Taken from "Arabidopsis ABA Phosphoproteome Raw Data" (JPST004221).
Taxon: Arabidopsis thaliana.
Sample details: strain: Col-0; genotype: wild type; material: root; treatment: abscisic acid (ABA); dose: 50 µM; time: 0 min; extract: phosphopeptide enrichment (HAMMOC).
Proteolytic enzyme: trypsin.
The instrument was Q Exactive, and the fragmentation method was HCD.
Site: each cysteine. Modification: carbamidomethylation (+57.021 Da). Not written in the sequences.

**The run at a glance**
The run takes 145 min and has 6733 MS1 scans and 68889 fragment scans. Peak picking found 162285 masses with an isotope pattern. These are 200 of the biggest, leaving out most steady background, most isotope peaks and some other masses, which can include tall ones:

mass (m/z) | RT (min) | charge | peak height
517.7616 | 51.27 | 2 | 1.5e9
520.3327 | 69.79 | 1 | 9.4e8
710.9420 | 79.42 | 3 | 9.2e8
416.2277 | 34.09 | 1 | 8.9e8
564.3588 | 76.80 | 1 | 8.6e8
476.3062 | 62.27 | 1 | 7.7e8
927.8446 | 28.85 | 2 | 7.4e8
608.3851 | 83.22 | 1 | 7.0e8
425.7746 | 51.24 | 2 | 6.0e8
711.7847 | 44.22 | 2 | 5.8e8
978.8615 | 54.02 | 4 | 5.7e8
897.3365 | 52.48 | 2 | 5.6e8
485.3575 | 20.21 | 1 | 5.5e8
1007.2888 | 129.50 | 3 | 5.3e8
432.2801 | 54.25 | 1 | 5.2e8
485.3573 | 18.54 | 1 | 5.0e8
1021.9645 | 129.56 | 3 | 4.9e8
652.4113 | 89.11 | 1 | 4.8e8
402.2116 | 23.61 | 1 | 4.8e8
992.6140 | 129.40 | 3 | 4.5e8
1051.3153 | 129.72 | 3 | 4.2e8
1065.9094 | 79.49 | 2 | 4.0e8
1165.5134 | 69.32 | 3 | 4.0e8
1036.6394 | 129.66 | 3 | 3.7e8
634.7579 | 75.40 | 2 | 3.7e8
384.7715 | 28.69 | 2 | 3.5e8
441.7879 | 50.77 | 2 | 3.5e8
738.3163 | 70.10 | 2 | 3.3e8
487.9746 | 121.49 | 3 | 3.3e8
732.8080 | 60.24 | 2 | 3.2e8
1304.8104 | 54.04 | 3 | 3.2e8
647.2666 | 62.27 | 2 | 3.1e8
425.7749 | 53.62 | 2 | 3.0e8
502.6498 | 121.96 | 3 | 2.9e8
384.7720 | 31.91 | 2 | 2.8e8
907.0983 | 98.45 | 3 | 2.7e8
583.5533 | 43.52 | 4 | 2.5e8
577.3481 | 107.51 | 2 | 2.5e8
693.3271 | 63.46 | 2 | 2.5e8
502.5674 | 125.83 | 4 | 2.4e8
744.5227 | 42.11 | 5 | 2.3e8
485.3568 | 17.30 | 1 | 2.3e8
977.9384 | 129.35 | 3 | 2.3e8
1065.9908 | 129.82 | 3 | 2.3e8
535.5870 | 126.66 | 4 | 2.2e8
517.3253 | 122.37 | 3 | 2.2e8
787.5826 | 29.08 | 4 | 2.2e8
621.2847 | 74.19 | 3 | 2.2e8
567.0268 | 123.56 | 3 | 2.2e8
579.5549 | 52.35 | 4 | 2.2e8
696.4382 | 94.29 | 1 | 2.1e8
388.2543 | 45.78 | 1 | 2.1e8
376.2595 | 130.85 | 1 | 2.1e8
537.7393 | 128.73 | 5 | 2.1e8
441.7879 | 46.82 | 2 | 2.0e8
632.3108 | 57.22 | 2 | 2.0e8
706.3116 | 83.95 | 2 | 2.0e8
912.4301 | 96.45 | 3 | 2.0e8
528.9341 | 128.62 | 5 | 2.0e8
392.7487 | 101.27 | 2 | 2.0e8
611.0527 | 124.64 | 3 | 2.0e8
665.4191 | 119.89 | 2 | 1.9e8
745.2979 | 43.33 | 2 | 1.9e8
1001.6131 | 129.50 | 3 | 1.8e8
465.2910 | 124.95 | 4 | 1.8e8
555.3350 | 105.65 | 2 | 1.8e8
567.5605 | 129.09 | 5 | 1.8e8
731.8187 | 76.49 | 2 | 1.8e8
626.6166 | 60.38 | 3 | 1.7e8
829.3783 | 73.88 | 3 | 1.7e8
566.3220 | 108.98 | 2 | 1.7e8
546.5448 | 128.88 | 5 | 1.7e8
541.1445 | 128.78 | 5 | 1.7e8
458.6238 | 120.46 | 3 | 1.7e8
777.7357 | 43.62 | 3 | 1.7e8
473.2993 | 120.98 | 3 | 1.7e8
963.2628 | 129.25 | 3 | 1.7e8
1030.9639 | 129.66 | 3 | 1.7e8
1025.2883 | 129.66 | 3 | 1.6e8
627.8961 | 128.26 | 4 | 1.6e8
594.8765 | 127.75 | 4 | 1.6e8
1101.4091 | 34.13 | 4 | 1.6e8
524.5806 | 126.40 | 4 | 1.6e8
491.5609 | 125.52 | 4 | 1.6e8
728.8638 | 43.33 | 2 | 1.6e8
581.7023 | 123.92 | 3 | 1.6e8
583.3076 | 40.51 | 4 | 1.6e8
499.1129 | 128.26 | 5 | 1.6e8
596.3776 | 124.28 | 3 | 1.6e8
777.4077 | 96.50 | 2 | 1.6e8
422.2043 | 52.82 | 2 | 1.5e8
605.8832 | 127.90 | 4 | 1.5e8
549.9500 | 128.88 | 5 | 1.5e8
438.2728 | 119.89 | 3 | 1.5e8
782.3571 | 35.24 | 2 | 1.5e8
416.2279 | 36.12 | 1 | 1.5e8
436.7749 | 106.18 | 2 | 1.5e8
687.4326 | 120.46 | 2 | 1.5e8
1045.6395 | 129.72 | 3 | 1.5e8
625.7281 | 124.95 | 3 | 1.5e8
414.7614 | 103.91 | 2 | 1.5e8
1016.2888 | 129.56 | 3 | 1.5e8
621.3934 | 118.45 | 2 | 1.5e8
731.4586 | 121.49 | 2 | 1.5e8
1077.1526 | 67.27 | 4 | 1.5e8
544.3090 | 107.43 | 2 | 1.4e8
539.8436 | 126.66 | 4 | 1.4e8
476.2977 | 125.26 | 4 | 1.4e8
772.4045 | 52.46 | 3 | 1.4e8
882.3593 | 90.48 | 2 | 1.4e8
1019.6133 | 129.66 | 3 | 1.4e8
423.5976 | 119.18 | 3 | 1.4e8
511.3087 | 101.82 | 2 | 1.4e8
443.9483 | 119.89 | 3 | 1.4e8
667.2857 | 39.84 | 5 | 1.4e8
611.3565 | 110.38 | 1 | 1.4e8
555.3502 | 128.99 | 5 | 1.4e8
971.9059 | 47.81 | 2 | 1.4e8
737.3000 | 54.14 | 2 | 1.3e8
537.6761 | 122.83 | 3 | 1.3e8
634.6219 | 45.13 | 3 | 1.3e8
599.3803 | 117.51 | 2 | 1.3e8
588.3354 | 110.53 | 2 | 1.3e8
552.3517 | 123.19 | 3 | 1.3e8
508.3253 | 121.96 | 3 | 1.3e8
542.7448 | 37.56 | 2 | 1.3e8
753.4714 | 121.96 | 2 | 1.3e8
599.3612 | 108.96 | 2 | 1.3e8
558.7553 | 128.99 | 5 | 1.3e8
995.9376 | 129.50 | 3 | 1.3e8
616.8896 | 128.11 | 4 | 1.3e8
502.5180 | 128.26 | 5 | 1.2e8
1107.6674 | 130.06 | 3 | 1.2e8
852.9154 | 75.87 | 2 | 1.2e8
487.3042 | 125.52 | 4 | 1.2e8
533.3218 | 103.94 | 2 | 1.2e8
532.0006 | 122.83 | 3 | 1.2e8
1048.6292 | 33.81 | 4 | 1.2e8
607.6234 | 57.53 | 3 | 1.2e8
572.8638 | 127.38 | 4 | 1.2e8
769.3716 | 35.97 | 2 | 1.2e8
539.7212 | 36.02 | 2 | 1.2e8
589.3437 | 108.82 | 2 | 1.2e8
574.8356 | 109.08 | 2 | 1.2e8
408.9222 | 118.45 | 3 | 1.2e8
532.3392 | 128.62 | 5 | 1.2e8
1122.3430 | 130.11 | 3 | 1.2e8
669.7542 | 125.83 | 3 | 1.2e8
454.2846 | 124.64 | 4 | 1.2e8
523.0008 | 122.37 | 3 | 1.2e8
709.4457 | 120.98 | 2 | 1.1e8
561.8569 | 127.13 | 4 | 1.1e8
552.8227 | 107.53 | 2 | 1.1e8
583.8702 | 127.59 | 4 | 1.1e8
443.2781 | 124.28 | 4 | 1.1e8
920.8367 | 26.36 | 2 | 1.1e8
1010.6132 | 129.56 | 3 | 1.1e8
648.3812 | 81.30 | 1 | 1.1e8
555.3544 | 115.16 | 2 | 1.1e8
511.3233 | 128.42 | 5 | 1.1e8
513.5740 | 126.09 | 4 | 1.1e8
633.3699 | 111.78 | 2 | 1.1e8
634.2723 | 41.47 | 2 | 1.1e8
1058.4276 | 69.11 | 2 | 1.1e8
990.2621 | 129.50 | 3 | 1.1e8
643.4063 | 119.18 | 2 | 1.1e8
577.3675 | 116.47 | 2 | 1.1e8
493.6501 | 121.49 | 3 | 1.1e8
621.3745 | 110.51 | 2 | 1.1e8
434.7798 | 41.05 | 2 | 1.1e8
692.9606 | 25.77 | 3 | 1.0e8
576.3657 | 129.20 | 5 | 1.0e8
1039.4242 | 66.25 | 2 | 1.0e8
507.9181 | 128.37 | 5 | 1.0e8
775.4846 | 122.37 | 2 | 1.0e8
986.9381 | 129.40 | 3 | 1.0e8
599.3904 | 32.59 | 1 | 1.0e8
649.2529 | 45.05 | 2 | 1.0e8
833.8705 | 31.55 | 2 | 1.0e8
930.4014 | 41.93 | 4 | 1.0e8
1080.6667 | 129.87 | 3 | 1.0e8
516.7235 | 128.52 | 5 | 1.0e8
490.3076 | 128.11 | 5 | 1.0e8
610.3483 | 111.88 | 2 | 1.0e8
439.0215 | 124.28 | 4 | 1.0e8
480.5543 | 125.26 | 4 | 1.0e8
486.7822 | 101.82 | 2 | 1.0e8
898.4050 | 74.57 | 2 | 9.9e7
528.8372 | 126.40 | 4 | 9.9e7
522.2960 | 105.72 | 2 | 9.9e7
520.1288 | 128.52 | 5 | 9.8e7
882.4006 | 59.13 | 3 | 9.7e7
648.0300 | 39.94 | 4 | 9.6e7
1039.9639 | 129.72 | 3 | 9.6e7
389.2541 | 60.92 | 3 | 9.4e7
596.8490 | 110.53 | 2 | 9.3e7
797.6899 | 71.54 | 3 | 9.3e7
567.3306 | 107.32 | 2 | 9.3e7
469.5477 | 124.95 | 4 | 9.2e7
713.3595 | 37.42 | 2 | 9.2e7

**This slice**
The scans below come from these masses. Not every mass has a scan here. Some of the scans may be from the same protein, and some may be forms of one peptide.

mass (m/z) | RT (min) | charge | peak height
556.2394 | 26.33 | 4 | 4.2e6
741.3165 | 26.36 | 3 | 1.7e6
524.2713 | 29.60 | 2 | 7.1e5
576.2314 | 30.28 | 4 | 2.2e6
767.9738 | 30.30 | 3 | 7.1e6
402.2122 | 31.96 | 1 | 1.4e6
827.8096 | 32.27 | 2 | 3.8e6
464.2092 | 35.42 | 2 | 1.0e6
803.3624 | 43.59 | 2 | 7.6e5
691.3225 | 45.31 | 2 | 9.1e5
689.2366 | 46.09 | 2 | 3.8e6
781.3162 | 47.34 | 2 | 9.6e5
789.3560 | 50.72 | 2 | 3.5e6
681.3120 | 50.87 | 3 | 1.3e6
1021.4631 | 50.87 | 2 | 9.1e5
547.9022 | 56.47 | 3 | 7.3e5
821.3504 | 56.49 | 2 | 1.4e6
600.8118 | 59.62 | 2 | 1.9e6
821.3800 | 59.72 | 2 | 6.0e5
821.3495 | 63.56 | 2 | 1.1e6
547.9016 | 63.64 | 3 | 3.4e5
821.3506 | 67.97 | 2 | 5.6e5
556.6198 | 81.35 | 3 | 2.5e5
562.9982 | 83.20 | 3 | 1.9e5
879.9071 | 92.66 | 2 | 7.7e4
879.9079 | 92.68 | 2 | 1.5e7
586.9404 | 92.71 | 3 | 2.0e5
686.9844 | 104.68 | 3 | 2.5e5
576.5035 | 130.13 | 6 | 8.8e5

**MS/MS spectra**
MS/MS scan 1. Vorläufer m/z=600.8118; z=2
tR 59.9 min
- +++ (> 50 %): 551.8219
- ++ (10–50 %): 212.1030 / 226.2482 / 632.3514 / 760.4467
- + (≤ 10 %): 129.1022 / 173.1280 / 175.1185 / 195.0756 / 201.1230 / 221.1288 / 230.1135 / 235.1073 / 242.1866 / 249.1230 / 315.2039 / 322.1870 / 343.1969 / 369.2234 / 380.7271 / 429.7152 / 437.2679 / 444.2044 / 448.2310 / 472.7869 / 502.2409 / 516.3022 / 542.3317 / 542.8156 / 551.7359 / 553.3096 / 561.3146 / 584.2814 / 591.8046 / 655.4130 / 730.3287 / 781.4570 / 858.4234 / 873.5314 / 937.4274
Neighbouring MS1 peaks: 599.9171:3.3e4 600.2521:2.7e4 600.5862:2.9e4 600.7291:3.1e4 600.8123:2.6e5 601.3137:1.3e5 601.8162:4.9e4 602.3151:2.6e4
Best candidate: ASAIKALGS[+79.9663]FR
Reliability: 99%
Fragment assignments: 175.1185 y(1); 212.1030 b(3)-H2O; 230.1135 b(3); 242.1866 int IK; 315.2039 a(4); 322.1870 y(2); 343.1969 b(4); 380.7271 y(7)-H3PO4++; 429.7152 y(7)++; 437.2679 y(8)-H3PO4++; 448.2310 y(4)-H3PO4; 472.7869 y(9)-H3PO4++; 516.3022 y(10)-H3PO4++; 542.3317 b(6); 551.8219 precursor-H3PO4++; 561.3146 y(5)-H3PO4; 591.8046 precursor-H2O++; 632.3514 y(6)-H3PO4; 655.4130 b(7); 730.3287 y(6); 760.4467 y(7)-H3PO4; 781.4570 b(9)-H3PO4; 858.4234 y(7); 873.5314 y(8)-H3PO4

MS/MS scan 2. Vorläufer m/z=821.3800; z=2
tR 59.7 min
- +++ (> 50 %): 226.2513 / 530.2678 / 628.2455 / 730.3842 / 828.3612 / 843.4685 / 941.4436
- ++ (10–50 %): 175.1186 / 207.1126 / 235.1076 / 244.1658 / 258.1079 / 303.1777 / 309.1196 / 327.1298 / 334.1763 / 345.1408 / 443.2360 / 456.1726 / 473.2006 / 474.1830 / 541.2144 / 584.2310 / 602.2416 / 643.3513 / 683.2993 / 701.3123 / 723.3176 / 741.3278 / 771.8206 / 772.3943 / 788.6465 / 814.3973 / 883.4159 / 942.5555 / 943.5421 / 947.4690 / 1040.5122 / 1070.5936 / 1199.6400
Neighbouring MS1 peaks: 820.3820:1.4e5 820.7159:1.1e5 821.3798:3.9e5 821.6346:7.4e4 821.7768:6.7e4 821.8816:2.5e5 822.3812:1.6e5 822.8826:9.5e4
Best candidate: ESQEQVLSLSAS[+79.9663]QR
Reliability: 99%
Fragment assignments: 175.1186 y(1); 258.1079 int QE; 303.1777 y(2); 327.1298 b(3)-H2O; 345.1408 b(3); 443.2360 y(4)-H3PO4; 456.1726 b(4)-H2O; 473.2006 int SQEQ; 474.1830 b(4); 530.2678 y(5)-H3PO4; 541.2144 y(4); 584.2310 b(5)-H2O; 602.2416 b(5); 628.2455 y(5); 643.3513 y(6)-H3PO4; 683.2993 b(6)-H2O; 701.3123 b(6); 723.3176 y(6)-H2O; 730.3842 y(7)-H3PO4; 741.3278 y(6); 772.3943 precursor-H3PO4++; 814.3973 b(7); 828.3612 y(7); 843.4685 y(8)-H3PO4; 883.4159 b(8)-H2O; 941.4436 y(8); 1040.5122 y(9); 1070.5936 y(10)-H3PO4; 1199.6400 y(11)-H3PO4

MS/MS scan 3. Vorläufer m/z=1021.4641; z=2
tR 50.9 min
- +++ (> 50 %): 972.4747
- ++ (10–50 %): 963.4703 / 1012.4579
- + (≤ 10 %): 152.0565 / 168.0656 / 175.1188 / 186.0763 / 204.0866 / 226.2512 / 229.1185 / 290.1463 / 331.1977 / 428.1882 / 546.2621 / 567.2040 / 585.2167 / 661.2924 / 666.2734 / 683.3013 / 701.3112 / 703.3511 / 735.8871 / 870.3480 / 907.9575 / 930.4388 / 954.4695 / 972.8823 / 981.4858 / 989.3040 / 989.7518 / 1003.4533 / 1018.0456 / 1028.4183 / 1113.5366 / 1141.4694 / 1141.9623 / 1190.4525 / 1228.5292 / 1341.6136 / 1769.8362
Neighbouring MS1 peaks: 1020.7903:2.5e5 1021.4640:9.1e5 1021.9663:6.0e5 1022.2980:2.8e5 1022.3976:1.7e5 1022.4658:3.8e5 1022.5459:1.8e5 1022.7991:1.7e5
Compared with scan 2, this peptide measures about 400.17 Da heavier. The peaks in common include that scan's b(6) and y(1). Moved by the same mass: that scan's y(2) to 703.3511 (y(5) here), y(5) to 1028.4183 (y(8) here), y(7) to 1228.5292 (y(10) here), y(8) to 1341.6136 (y(11) here).
Best candidate: ESQEQVLSLSAS[+79.9663]QREDR
Reliability: 90%
Alternative assignments: ESQEQVLSLS[+79.9663]ASQREDR, 10%
Fragment assignments, taking the likeliest candidate: 175.1188 y(1); 290.1463 y(2); 585.2167 b(5)-NH3; 683.3013 b(6)-H2O; 701.3112 b(6); 703.3511 y(5); 735.8871 y(13)-H3PO4++; 870.3480 y(6); 907.9575 y(16)-H3PO4++; 930.4388 y(8)-H3PO4; 972.4747 precursor-H3PO4++; 1012.4579 precursor-H2O++; 1028.4183 y(8); 1228.5292 y(10); 1341.6136 y(11); 1769.8362 b(16)-H3PO4

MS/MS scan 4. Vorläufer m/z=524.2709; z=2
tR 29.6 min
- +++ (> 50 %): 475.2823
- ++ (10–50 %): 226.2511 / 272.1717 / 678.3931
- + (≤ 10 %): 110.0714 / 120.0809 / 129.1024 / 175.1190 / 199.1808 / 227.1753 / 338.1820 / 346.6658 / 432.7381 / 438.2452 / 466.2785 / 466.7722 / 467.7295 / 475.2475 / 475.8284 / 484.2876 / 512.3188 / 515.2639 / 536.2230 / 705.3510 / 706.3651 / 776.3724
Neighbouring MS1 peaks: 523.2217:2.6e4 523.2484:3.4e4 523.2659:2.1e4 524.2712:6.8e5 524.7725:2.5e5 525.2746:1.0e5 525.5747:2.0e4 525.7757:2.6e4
Best candidate: LLERPS[+79.9663]PR
Reliability: 90%
Fragment assignments: 175.1190 y(1); 199.1808 a(2); 227.1753 b(2); 272.1717 y(2); 346.6658 y(5)++; 438.2452 y(4)-H3PO4; 467.7295 y(7)++; 475.2823 precursor-H3PO4++; 512.3188 b(4); 515.2639 precursor-H2O++; 536.2230 y(4); 678.3931 b(6)-H3PO4; 776.3724 b(6)

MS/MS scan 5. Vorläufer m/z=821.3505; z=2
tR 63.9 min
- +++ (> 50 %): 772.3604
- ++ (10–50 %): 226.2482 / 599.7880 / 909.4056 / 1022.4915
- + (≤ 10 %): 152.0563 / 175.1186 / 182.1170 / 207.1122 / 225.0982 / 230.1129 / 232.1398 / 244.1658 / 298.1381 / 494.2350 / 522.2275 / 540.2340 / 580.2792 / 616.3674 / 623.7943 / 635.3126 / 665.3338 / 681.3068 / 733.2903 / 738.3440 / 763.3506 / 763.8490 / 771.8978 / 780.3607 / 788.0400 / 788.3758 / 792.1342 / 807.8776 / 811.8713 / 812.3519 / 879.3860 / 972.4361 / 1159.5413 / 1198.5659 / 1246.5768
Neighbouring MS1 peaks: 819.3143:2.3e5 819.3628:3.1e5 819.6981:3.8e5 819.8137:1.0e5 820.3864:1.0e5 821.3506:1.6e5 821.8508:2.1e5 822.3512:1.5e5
Best candidate: S[+79.9663]LDSHIEDQFASGR
Reliability: 99%
Fragment assignments: 175.1186 y(1); 225.0982 int SH; 232.1398 y(2); 298.1381 b(3)-H3PO4; 522.2275 b(5)-H3PO4; 580.2792 y(10)++; 623.7943 y(11)++; 635.3126 b(6)-H3PO4; 665.3338 y(6); 681.3068 y(12)++; 733.2903 b(6); 772.3604 precursor-H3PO4++; 780.3607 y(7); 879.3860 b(8)-H3PO4; 909.4056 y(8); 1022.4915 y(9); 1159.5413 y(10); 1246.5768 y(11)

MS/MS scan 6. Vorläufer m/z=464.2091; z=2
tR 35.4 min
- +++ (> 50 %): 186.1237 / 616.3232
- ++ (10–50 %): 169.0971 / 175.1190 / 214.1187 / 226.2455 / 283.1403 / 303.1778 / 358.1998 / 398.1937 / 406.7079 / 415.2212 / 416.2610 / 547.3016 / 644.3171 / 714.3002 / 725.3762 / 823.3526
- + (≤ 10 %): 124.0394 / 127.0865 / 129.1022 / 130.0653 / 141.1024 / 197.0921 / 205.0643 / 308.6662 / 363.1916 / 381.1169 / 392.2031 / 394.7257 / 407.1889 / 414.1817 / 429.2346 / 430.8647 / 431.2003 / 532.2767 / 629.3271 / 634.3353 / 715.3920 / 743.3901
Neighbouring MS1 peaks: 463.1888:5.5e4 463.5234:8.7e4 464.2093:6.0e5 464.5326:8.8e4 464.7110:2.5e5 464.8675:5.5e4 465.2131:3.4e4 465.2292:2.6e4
Best candidate: NVS[+79.9663]MIQR
Reliability: 99%
Fragment assignments: 175.1190 y(1); 186.1237 a(2); 197.0921 b(2)-NH3; 214.1187 b(2); 283.1403 b(3)-H3PO4; 303.1778 y(2); 308.6662 y(5)-H3PO4++; 358.1998 y(6)-H3PO4++; 381.1169 b(3); 407.1889 y(6)++; 414.1817 b(4)-H3PO4; 415.2212 precursor-H3PO4++; 416.2610 y(3); 547.3016 y(4); 616.3232 y(5)-H3PO4; 714.3002 y(5); 715.3920 y(6)-H3PO4

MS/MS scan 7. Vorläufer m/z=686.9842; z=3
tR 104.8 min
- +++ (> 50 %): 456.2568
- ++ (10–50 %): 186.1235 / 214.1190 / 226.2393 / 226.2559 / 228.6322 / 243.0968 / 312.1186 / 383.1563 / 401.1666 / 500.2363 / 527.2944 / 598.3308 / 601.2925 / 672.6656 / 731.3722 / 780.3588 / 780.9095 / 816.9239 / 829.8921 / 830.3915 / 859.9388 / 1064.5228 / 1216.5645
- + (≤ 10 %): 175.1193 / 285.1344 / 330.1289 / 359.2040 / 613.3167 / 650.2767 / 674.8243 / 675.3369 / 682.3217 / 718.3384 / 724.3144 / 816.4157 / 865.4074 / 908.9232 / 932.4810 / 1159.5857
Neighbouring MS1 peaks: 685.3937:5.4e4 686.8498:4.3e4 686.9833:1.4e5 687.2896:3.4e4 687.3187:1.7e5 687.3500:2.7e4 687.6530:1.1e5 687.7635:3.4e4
Best candidate: [+42.0106]-AESAVLFHSYS[+79.9663]FAAPPSR
Reliability: 60%
Alternative assignments: [+42.0106]-AESAVLFHS[+79.9663]YSFAAPPSR, 40%
Fragment assignments, taking the likeliest candidate: 175.1193 y(1); 228.6322 y(4)++; 243.0968 b(2); 285.1344 int FH; 312.1186 b(3)-H2O; 330.1289 b(3); 359.2040 y(3); 383.1563 b(4)-H2O; 401.1666 b(4); 456.2568 y(4); 500.2363 b(5); 527.2944 y(5); 598.3308 y(6); 601.2925 y(11)-H3PO4++; 613.3167 b(6); 650.2767 y(11)++; 674.8243 y(12)-H3PO4++; 682.3217 b(12)-H3PO4++; 731.3722 y(13)-H3PO4++; 780.3588 y(13)++; 780.9095 y(14)-H3PO4++; 816.4157 y(15)-H3PO4++; 816.9239 y(15)-H3PO4++ iso1; 829.8921 y(14)++; 830.3915 y(14)++ iso1; 859.9388 y(16)-H3PO4++; 865.4074 y(15)++; 908.9232 y(16)++; 1064.5228 y(10)-H3PO4; 1216.5645 b(11)-H3PO4

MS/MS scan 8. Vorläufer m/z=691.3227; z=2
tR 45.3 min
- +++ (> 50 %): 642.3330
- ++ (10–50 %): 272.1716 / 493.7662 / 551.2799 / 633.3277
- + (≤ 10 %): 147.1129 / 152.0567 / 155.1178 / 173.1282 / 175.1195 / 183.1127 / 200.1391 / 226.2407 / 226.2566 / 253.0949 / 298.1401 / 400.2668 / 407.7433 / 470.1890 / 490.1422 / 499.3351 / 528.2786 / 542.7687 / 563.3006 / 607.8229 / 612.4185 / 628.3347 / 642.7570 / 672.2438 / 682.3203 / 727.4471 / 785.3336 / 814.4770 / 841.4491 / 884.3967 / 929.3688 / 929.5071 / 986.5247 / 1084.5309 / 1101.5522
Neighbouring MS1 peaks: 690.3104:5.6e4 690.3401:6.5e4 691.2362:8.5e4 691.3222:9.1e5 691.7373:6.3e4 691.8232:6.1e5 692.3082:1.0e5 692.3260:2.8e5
Best candidate: S[+79.9663]ASSKFYSSPIK
Reliability: 25%
Alternative assignments: SASS[+79.9663]KFYSSPIK, 15%; SAS[+79.9663]SKFYSSPIK, 10%; SASSKFYSS[+79.9663]PIK, 10%
Fragment assignments, taking the likeliest candidate: 147.1129 y(1); 563.3006 y(10)-H2O++; 607.8229 y(11)++; 642.3330 precursor-H3PO4++; 682.3203 precursor-H2O++; 841.4491 y(7)

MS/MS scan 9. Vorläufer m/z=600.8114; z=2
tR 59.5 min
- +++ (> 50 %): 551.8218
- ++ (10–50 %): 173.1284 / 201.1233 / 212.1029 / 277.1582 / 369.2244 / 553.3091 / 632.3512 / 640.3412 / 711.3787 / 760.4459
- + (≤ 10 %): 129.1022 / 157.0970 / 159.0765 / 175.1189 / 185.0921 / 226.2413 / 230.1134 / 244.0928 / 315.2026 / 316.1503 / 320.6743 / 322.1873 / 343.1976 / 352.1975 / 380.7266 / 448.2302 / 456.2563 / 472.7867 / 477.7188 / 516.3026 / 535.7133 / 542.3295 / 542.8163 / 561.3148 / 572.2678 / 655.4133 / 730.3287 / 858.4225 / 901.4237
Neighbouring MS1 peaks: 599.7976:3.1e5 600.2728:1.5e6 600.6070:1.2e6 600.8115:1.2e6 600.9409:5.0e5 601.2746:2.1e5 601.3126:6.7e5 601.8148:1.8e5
Same precursor as scan 1 and at about the same time. Recurring here: that scan's b(3), b(4), b(6), b(7), y(1), y(2), y(6) and y(7).
Best candidate: ASAIKALGS[+79.9663]FR
Reliability: 99%
Fragment assignments: 159.0765 b(2); 175.1189 y(1); 212.1029 b(3)-H2O; 230.1134 b(3); 315.2026 a(4); 322.1873 y(2); 343.1976 b(4); 380.7266 y(7)-H3PO4++; 448.2302 y(4)-H3PO4; 472.7867 y(9)-H3PO4++; 516.3026 y(10)-H3PO4++; 542.3295 b(6); 551.8218 precursor-H3PO4++; 561.3148 y(5)-H3PO4; 632.3512 y(6)-H3PO4; 655.4133 b(7); 730.3287 y(6); 760.4459 y(7)-H3PO4; 858.4225 y(7)

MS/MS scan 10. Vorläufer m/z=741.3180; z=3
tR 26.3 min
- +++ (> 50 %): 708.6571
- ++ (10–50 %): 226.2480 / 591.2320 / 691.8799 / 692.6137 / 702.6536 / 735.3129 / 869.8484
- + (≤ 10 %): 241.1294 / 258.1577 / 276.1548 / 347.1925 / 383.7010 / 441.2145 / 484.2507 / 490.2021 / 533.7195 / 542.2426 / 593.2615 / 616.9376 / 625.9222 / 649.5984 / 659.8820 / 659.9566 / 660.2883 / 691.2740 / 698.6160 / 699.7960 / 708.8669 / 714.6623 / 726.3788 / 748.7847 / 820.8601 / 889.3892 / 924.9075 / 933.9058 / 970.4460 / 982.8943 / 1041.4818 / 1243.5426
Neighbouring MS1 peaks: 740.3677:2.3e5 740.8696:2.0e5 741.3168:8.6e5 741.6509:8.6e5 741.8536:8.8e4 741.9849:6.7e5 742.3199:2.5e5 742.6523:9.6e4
Best candidate: TRPGRES[+79.9663]DSDAEDLEHAEK
Reliability: 99%
Fragment assignments: 241.1294 b(2)-NH3; 258.1577 b(2); 276.1548 y(2); 347.1925 y(3); 383.7010 b(7)-H3PO4++; 441.2145 b(8)-H3PO4++; 484.2507 y(4); 490.2021 b(8)++; 533.7195 b(9)++; 542.2426 b(10)-H3PO4++; 591.2320 b(10)++; 691.2740 b(12)++; 699.7960 b(13)-H3PO4++; 708.6571 precursor-H3PO4+++; 726.3788 y(6); 735.3129 precursor-H2O+++; 748.7847 b(13)++; 820.8601 b(15)-H3PO4++; 869.8484 b(15)++; 889.3892 b(16)-H3PO4++; 924.9075 b(17)-H3PO4++; 933.9058 y(17)-H3PO4++; 970.4460 y(8); 982.8943 y(17)++; 1041.4818 y(9); 1243.5426 y(11)

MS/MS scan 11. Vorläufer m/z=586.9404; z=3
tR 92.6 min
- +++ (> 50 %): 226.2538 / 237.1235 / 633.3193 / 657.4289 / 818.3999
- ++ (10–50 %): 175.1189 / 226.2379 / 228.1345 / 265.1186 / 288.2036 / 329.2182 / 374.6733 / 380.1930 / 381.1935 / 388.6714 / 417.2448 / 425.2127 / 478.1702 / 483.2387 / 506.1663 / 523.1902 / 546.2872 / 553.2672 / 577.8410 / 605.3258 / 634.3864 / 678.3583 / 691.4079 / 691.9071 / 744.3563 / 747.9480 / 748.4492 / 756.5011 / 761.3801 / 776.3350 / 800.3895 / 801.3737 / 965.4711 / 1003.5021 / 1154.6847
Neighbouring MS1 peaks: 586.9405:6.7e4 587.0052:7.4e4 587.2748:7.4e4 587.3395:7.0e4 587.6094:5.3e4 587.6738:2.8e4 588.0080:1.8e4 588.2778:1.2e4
Best candidate: QGS[+79.9663]GIIGTFGQSEELR
Reliability: 98%
Fragment assignments: 175.1189 y(1); 288.2036 y(2); 381.1935 y(6)++; 417.2448 y(3); 425.2127 b(5)-H3PO4; 483.2387 y(8)++; 506.1663 b(5)-NH3; 523.1902 b(5); 546.2872 y(4); 553.2672 y(10)-H2O++; 633.3193 y(5); 744.3563 y(6)-NH3; 761.3801 y(6); 776.3350 b(8)-H2O; 800.3895 y(7)-H2O; 801.3737 y(7)-NH3; 818.3999 y(7); 965.4711 y(8)
Another precursor seems to contribute: TYLNLPSDVVPATLKK [z=3] - 265.1186 b(2); 605.3258 b(5); 657.4289 y(6); 756.5011 y(7); 1154.6847 y(11)

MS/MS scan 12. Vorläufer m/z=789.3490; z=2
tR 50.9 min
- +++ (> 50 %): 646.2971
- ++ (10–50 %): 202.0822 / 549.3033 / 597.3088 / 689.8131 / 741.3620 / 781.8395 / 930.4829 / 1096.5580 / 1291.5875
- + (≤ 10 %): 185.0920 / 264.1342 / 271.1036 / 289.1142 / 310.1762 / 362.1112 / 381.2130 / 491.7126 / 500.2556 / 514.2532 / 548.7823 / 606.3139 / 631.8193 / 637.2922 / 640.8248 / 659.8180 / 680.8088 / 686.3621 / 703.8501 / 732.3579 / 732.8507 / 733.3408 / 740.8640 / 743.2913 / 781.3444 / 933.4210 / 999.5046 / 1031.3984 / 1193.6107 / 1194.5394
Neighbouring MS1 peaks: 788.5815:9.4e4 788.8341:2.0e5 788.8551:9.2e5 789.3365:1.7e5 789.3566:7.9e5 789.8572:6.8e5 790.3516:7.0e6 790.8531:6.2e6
Best candidate: no reliable match

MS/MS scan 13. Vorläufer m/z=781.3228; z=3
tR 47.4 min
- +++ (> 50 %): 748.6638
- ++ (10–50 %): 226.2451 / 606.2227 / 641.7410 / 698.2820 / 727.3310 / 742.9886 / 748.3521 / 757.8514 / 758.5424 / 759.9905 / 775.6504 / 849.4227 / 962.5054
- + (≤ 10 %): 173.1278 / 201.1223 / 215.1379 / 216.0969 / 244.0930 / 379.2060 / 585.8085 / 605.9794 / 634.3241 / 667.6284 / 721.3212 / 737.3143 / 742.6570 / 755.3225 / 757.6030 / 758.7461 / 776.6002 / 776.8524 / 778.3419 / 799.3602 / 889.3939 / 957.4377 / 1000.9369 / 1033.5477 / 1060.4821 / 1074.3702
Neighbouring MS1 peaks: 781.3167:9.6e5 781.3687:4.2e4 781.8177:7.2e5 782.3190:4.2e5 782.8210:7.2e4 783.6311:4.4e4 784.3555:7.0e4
Best candidate: NESHEDNTM[+15.9949]HALSQSVS[+79.9663]FGR
Reliability: 45%
Alternative assignments: NESHEDNTM[+15.9949]HALSQS[+79.9663]VSFGR, 40%
Fragment assignments, taking the likeliest candidate: 173.1278 int LS-CO; 201.1223 int LS; 216.0969 a(2); 244.0930 b(2); 379.2060 y(3); 585.8085 y(11)-H3PO4++; 606.2227 b(10)++; 634.3241 y(6)-H3PO4; 641.7410 b(11)++; 698.2820 b(12)++; 748.6638 precursor-H3PO4+++; 759.9905 precursor-CH4SO+++; 775.6504 precursor-NH3+++; 849.4227 y(8)-H3PO4; 957.4377 y(17)-H3PO4++; 962.5054 y(9)-H3PO4; 1033.5477 y(10)-H3PO4; 1060.4821 y(9); 1074.3702 b(9)

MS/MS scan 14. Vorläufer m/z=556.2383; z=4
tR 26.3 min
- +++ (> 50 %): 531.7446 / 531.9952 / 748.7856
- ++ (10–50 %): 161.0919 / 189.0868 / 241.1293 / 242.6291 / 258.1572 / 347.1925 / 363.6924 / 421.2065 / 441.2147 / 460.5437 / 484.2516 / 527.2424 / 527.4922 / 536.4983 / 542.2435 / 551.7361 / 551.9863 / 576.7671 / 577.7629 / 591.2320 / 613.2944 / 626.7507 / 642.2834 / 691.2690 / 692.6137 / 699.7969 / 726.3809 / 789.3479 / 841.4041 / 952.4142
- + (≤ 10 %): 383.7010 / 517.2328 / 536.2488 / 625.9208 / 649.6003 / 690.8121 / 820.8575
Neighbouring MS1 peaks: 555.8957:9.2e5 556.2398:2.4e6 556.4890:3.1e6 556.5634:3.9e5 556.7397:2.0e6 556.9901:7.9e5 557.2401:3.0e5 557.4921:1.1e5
Same neutral mass as scan 10, in a different charge state and at about the same time. Shared peaks include scan 10's b(2), b(10)++, b(12)++, b(13)++, y(3), y(4) and y(6).
Best candidate: TRPGRES[+79.9663]DSDAEDLEHAEK
Reliability: 98%
Fragment assignments: 241.1293 b(2)-NH3; 242.6291 y(4)++; 258.1572 b(2); 347.1925 y(3); 363.6924 y(6)++; 383.7010 b(7)-H3PO4++; 421.2065 y(7)++; 441.2147 b(8)-H3PO4++; 484.2516 y(4); 531.7446 precursor-H3PO4++++; 531.9952 precursor-H3PO4++++ iso1; 542.2435 b(10)-H3PO4++; 551.7361 precursor-H2O++++; 551.9863 precursor-NH3++++; 577.7629 b(11)-H3PO4++; 591.2320 b(10)++; 613.2944 y(5); 625.9208 b(16)+++; 626.7507 b(11)++; 642.2834 b(12)-H3PO4++; 649.6003 b(17)+++; 691.2690 b(12)++; 692.6137 b(18)+++; 699.7969 b(13)-H3PO4++; 726.3809 y(6); 748.7856 b(13)++; 820.8575 b(15)-H3PO4++; 841.4041 y(7)

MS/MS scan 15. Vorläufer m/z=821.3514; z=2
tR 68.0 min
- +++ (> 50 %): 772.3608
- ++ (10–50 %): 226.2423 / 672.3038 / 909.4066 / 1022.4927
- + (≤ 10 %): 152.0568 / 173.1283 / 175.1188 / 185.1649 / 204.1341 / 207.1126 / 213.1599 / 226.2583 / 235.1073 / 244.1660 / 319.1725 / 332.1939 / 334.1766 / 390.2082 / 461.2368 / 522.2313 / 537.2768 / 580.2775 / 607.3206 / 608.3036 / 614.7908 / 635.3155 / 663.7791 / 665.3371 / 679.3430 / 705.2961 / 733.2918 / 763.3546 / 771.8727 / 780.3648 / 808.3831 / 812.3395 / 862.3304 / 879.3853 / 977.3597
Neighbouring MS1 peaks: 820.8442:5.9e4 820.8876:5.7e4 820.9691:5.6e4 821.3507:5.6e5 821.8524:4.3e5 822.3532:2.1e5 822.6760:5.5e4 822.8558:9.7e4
Same precursor as scan 5, but 4 min later. A modification may sit on another residue here, which would move the fragments between the two sites. Recurring here: scan 5's b(6), y(1), y(6), y(7), y(8), y(9) and y(10)++.
Best candidate: SLDS[+79.9663]HIEDQFASGR
Reliability: 99%
Fragment assignments: 173.1283 a(2); 175.1188 y(1); 319.1725 y(3); 390.2082 y(4); 522.2313 b(5)-H3PO4; 537.2768 y(5); 580.2775 y(10)++; 614.7908 y(11)-H3PO4++; 635.3155 b(6)-H3PO4; 663.7791 y(11)++; 665.3371 y(6); 672.3038 y(12)-H3PO4++; 705.2961 a(6); 733.2918 b(6); 772.3608 precursor-H3PO4++; 780.3648 y(7); 812.3395 precursor-H2O++; 862.3304 b(7); 879.3853 b(8)-H3PO4; 909.4066 y(8); 977.3597 b(8); 1022.4927 y(9)

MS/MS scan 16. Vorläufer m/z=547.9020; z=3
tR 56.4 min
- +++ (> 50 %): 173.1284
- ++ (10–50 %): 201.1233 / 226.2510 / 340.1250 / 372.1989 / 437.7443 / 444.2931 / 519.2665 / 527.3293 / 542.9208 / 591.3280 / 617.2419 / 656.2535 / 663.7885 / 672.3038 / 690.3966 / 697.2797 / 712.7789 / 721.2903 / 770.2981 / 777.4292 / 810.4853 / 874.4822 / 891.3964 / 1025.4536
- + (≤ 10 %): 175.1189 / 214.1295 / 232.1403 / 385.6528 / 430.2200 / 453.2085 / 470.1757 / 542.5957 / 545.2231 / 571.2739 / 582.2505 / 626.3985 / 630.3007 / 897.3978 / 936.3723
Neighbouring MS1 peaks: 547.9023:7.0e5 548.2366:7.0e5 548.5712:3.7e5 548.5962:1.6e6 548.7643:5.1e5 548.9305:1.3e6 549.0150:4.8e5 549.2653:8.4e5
Best candidate: SLDSHIEDQFAS[+79.9663]GR
Reliability: 99%
Fragment assignments: 173.1284 a(2); 175.1189 y(1); 201.1233 b(2); 214.1295 y(2)-H2O; 232.1403 y(2); 340.1250 int DSH; 372.1989 y(4)-H3PO4; 453.2085 int LDSH; 470.1757 y(4); 519.2665 y(5)-H3PO4; 571.2739 y(10)-H3PO4++; 617.2419 y(5); 672.3038 y(12)-H3PO4++; 712.7789 y(12)-NH3++; 721.2903 y(12)++; 891.3964 y(8)-H3PO4; 897.3978 b(8); 1025.4536 b(9)

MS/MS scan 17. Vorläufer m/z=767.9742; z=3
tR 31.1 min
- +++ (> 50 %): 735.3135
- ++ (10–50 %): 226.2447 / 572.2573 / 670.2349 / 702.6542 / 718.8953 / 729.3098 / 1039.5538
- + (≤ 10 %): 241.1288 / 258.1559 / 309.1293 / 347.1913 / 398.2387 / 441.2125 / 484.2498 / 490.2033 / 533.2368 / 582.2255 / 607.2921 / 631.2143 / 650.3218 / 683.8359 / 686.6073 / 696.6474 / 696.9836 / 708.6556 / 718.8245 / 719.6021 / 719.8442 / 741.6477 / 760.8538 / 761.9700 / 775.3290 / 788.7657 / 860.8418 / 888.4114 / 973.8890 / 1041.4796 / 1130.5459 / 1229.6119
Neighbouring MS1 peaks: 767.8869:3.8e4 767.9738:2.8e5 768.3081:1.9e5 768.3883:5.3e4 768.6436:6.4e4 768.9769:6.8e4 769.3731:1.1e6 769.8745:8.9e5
Compared with scan 10, the neutral mass is about 79.97 Da heavier. Shared peaks include scan 10's b(2), b(8)++, y(3), y(4) and y(9). Shifted by that mass, divided by the ion's charge: scan 10's b(10)++ to 631.2143, b(13)++ to 788.7657.
Best candidate: TRPGRES[+79.9663]DS[+79.9663]DAEDLEHAEK
Reliability: 90%
Fragment assignments: 241.1288 b(2)-NH3; 258.1559 b(2); 347.1913 y(3); 441.2125 b(8)-H3PO4++; 484.2498 y(4); 490.2033 b(8)++; 582.2255 b(10)-H3PO4++; 631.2143 b(10)++; 735.3135 precursor-H3PO4+++; 761.9700 precursor-H2O+++; 788.7657 b(13)++; 860.8418 b(15)-H3PO4++; 973.8890 y(17)-H3PO4++; 1041.4796 y(9)

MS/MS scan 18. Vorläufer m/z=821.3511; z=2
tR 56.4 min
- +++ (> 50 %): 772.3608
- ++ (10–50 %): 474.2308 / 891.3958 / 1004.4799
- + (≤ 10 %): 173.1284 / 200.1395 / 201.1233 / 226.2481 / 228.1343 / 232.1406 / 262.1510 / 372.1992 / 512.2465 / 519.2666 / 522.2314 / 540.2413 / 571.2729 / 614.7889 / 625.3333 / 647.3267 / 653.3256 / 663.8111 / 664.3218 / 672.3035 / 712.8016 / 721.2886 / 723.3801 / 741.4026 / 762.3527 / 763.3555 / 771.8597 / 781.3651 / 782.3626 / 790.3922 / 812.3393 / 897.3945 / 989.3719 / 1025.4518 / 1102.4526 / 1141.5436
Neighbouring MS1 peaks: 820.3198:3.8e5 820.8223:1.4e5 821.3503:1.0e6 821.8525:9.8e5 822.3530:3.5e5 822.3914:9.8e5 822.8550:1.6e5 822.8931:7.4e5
The same neutral mass as scan 16, at another charge and at about the same time. Recurring here: that scan's b(2), b(8), b(9), y(2) and y(12)++.
Best candidate: SLDSHIEDQFAS[+79.9663]GR
Reliability: 99%
Fragment assignments: 173.1284 a(2); 201.1233 b(2); 232.1406 y(2); 372.1992 y(4)-H3PO4; 512.2465 a(5); 519.2666 y(5)-H3PO4; 522.2314 b(5)-H2O; 540.2413 b(5); 571.2729 y(10)-H3PO4++; 614.7889 y(11)-H3PO4++; 625.3333 a(6); 647.3267 y(6)-H3PO4; 653.3256 b(6); 672.3035 y(12)-H3PO4++; 721.2886 y(12)++; 762.3527 y(7)-H3PO4; 772.3608 precursor-H3PO4++; 782.3626 b(7); 812.3393 precursor-H2O++; 891.3958 y(8)-H3PO4; 897.3945 b(8); 989.3719 y(8); 1004.4799 y(9)-H3PO4; 1025.4518 b(9); 1102.4526 y(9); 1141.5436 y(10)-H3PO4

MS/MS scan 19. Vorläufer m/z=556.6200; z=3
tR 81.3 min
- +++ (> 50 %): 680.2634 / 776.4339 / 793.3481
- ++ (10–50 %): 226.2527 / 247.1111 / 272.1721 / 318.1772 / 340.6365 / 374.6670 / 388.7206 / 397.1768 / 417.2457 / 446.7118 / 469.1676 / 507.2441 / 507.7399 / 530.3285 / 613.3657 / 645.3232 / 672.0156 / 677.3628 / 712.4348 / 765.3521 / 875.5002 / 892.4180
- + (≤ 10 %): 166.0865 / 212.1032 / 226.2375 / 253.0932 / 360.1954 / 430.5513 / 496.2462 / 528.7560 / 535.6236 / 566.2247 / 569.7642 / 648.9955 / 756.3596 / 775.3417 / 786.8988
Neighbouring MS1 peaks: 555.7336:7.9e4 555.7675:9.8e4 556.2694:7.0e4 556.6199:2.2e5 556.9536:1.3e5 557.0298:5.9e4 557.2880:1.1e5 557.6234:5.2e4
Best candidate: DHTDPNIVVM[+15.9949]LVGNK
Reliability: 99%
Fragment assignments: 212.1032 int PN; 247.1111 int VM[+15.9949]; 253.0932 b(2); 318.1772 y(3); 340.6365 b(6)++; 360.1954 int VM[+15.9949]L; 388.7206 y(7)++; 397.1768 b(7)++; 417.2457 y(4); 446.7118 b(8)++; 469.1676 b(4); 496.2462 b(9)++; 530.3285 y(5); 566.2247 b(5); 569.7642 b(10)++; 613.3657 y(6)-CH4SO; 677.3628 y(6); 680.2634 b(6); 712.4348 y(7)-CH4SO; 765.3521 a(7); 775.3417 b(7)-H2O; 776.4339 y(7); 793.3481 b(7); 875.5002 y(8); 892.4180 b(8)

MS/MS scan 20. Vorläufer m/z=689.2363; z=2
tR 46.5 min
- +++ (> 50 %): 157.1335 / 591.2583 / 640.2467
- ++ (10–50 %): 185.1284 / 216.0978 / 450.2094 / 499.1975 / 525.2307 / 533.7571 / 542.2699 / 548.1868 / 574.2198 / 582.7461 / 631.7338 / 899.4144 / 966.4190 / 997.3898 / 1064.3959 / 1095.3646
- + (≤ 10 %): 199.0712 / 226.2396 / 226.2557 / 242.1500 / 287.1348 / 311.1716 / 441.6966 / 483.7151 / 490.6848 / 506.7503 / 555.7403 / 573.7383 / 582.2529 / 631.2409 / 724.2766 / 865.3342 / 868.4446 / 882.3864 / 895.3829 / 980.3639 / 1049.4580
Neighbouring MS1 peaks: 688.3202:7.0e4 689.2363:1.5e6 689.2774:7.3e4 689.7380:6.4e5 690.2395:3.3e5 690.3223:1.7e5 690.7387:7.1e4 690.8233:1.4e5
Best candidate: ALGS[+79.9663]FRS[+79.9663]NAT[+79.9663]N
Reliability: 98%
Fragment assignments: 157.1335 a(2); 185.1284 b(2); 216.0978 y(2)-H3PO4; 242.1500 b(3); 287.1348 y(3)-H3PO4; 311.1716 b(4)-H3PO4; 483.7151 b(9)-H3PO4++; 548.1868 y(9)-H3PO4++; 574.2198 b(10)-H3PO4++; 640.2467 precursor-H3PO4++; 724.2766 y(6)-H3PO4; 895.3829 b(8)-H3PO4; 966.4190 b(9)-H3PO4; 1064.3959 b(9); 1095.3646 y(9)-H3PO4

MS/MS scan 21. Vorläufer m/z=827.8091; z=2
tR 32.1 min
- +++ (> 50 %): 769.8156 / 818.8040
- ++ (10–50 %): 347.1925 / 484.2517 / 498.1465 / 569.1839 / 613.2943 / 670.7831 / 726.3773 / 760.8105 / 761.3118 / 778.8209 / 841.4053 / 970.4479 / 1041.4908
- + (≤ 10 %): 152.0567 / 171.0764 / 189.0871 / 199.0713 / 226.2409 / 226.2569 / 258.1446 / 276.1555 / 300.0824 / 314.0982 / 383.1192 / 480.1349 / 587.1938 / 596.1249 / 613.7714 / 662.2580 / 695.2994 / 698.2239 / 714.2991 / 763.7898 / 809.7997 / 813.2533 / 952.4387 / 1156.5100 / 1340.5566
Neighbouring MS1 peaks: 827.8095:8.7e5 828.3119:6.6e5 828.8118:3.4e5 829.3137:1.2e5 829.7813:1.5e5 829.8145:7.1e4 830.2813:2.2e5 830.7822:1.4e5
Relative to scan 14, the neutral mass is about 567.32 Da lighter. Recurring here: that scan's y(3), y(4), y(5), y(6) and y(7).
Best candidate: ESDS[+79.9663]DAEDLEHAEK
Reliability: 95%
Fragment assignments: 189.0871 a(2); 199.0713 b(2)-H2O; 258.1446 y(2)-H2O; 276.1555 y(2); 314.0982 b(3)-H2O; 347.1925 y(3); 484.2517 y(4); 587.1938 b(6)-H3PO4; 596.1249 b(5)-H2O; 613.2943 y(5); 662.2580 y(11)++; 670.7831 y(12)-H3PO4++; 714.2991 y(13)-H3PO4++; 726.3773 y(6); 778.8209 precursor-H3PO4++; 818.8040 precursor-H2O++; 841.4053 y(7); 952.4387 y(8)-H2O; 970.4479 y(8); 1041.4908 y(9); 1156.5100 y(10); 1340.5566 y(12)-H3PO4

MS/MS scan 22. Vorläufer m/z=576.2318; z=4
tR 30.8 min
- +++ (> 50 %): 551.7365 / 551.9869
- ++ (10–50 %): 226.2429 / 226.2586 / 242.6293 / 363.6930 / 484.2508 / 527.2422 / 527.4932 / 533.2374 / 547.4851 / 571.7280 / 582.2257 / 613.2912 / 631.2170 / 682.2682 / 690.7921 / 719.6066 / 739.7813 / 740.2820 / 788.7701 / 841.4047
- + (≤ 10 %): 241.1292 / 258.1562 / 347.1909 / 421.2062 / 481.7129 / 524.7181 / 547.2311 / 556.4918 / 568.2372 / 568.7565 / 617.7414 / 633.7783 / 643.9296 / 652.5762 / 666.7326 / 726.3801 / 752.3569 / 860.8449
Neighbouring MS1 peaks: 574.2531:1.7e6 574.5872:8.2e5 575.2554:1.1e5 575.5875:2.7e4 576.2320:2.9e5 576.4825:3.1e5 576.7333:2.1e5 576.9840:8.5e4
Same neutral mass as scan 17, at another charge and at about the same time. Recurring here: that scan's b(2), b(10)++, b(13)++, y(3) and y(4).
Best candidate: TRPGRES[+79.9663]DS[+79.9663]DAEDLEHAEK
Reliability: 98%
Fragment assignments: 241.1292 b(2)-NH3; 242.6293 y(4)++; 258.1562 b(2); 347.1909 y(3); 363.6930 y(6)++; 421.2062 y(7)++; 484.2508 y(4); 524.7181 b(9)-H3PO4++; 551.7365 precursor-H3PO4++++; 551.9869 precursor-H3PO4++++ iso1; 571.7280 precursor-H2O++++; 582.2257 b(10)-H3PO4++; 613.2912 y(5); 617.7414 b(11)-H3PO4++; 631.2170 b(10)++; 652.5762 b(16)+++; 666.7326 b(11)++; 726.3801 y(6); 739.7813 b(13)-H3PO4++; 740.2820 b(13)-H3PO4++ iso1; 788.7701 b(13)++; 841.4047 y(7); 860.8449 b(15)-H3PO4++

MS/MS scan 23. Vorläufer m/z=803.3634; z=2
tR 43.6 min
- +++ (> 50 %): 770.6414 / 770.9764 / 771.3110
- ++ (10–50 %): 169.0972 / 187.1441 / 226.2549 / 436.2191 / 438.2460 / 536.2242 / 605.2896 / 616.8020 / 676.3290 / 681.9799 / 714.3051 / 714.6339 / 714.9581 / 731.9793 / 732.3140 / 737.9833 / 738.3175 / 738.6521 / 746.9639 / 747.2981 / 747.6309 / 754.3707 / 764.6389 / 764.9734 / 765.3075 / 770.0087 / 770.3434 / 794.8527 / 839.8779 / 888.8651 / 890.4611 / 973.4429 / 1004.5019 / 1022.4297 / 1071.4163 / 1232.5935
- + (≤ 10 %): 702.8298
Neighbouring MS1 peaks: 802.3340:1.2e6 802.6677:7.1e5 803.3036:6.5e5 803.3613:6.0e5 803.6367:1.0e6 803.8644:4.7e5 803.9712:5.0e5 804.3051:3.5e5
Best candidate: not identified

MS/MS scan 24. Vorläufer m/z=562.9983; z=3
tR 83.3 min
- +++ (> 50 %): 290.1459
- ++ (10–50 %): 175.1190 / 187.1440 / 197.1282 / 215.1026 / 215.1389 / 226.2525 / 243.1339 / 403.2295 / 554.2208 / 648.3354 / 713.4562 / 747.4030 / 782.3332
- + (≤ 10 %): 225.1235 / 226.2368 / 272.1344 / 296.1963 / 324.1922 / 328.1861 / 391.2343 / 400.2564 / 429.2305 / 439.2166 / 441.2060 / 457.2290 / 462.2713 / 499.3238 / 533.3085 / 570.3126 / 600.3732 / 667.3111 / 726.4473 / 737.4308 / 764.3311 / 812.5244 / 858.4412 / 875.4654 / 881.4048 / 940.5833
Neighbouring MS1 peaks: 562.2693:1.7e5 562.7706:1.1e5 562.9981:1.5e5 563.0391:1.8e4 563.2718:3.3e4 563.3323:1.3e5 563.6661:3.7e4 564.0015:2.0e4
Best candidate: TLVKSAIVQVDAAPFK
Reliability: 99%
Fragment assignments: 187.1440 a(2); 197.1282 b(2)-H2O; 215.1389 b(2); 296.1963 b(3)-H2O; 391.2343 y(3); 400.2564 int KSAI; 429.2305 y(8)-H2O++; 462.2713 y(4); 533.3085 y(5); 600.3732 b(6); 648.3354 y(6); 713.4562 b(7); 747.4030 y(7); 812.5244 b(8); 858.4412 y(8)-NH3; 875.4654 y(8); 940.5833 b(9)

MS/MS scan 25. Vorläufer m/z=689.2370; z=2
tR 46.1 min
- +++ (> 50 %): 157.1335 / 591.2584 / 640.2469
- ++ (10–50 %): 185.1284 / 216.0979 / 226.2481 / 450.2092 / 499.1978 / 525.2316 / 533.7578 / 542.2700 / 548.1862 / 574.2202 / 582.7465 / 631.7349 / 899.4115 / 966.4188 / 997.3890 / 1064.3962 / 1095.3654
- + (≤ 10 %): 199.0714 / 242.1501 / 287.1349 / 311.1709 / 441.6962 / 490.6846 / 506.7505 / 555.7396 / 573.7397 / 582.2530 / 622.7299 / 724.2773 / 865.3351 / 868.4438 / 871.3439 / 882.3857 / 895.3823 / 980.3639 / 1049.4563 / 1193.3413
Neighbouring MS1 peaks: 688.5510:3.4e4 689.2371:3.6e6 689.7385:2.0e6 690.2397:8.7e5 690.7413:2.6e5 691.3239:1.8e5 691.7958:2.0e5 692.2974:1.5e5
The same precursor as scan 20 and at about the same time. Recurring here: scan 20's b(2), b(3) and b(9).
Best candidate: ALGS[+79.9663]FRS[+79.9663]NAT[+79.9663]N
Reliability: 99%
Fragment assignments: 157.1335 a(2); 185.1284 b(2); 216.0979 y(2)-H3PO4; 242.1501 b(3); 287.1349 y(3)-H3PO4; 311.1709 b(4)-H3PO4; 548.1862 y(9)-H3PO4++; 574.2202 b(10)-H3PO4++; 640.2469 precursor-H3PO4++; 724.2773 y(6)-H3PO4; 871.3439 y(7)-H3PO4; 895.3823 b(8)-H3PO4; 966.4188 b(9)-H3PO4; 1064.3962 b(9); 1095.3654 y(9)-H3PO4; 1193.3413 y(9)

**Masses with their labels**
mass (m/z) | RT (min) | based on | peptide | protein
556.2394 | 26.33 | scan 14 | TRPGRES[+79.9663]DSDAEDLEHAEK | VIP1
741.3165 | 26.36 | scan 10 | TRPGRES[+79.9663]DSDAEDLEHAEK | VIP1
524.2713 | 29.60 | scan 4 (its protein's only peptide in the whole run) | LLERPS[+79.9663]PR | APL (rests on one peptide)
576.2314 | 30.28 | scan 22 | TRPGRES[+79.9663]DS[+79.9663]DAEDLEHAEK | VIP1
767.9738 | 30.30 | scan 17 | TRPGRES[+79.9663]DS[+79.9663]DAEDLEHAEK | VIP1
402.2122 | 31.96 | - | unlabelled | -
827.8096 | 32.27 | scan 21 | ESDS[+79.9663]DAEDLEHAEK | VIP1
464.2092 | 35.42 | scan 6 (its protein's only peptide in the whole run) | NVS[+79.9663]MIQR | hypothetical protein (A0A7G2ESA0) (rests on one peptide)
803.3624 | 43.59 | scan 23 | unlabelled | -
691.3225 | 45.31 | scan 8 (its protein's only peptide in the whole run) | S[+79.9663]ASSKFYSSPIK (only a guess) | RWA4, if the peptide is right (rests on one peptide)
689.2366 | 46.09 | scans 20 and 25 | ALGS[+79.9663]FRS[+79.9663]NAT[+79.9663]N | PIP2-7
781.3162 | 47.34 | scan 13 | NESHEDNTM[+15.9949]HALSQSVS[+79.9663]FGR (site uncertain) | MNF13.26
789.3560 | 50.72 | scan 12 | unlabelled | -
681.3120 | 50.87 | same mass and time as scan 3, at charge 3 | ESQEQVLSLSAS[+79.9663]QREDR (site uncertain) | VIP1
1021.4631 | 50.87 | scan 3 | ESQEQVLSLSAS[+79.9663]QREDR (site uncertain) | VIP1
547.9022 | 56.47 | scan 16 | SLDSHIEDQFAS[+79.9663]GR | RPS8A
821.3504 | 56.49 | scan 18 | SLDSHIEDQFAS[+79.9663]GR | RPS8A
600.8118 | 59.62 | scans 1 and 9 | ASAIKALGS[+79.9663]FR | PIP2-7
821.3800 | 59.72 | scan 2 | ESQEQVLSLSAS[+79.9663]QR | VIP1
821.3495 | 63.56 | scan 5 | S[+79.9663]LDSHIEDQFASGR | RPS8A
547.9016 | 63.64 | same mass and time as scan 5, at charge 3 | S[+79.9663]LDSHIEDQFASGR | RPS8A
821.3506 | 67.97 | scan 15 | SLDS[+79.9663]HIEDQFASGR | RPS8A
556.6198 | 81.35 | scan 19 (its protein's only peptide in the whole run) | DHTDPNIVVM[+15.9949]LVGNK | RABA1D (rests on one peptide)
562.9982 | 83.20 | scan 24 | TLVKSAIVQVDAAPFK | RPS8A (or a close relative)
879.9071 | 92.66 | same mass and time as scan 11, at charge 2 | QGS[+79.9663]GIIGTFGQSEELR | VIP1 (or a close relative)
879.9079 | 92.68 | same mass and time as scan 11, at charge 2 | QGS[+79.9663]GIIGTFGQSEELR | VIP1 (or a close relative)
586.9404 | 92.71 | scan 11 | QGS[+79.9663]GIIGTFGQSEELR | VIP1 (or a close relative)
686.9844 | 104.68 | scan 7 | [+42.0106]-AESAVLFHSYS[+79.9663]FAAPPSR (site uncertain) | MNF13.26
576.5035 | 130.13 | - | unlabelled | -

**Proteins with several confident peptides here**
- Scans 1, 9, 20 and 25: 2 peptides of Aquaporin PIP2-7 (PIP2-7, P93004). These scans cover residues 265-280 of its 280 residues.
- Scans 2, 3, 10, 11, 14, 17, 21 and 22: 5 peptides of Inositol hexakisphosphate and diphosphoinositol-pentakisphosphate kinase VIP1 (VIP1, F4J8C6). These scans cover residues 350-365, 429-447 and 810-826 of its 1050 residues. 1 of the peptides could also come from a close relative.
- Scans 5, 15, 16, 18 and 24: 2 peptides of Small ribosomal subunit protein eS8z (RPS8A, Q93VG5). These scans cover residues 96-111 and 168-181 of its 222 residues. 1 of the peptides could also come from a close relative.
- Scans 7 and 13: 2 peptides of At5g40700 (MNF13.26, Q5PP69). These scans cover residues 2-39 of its 303 residues.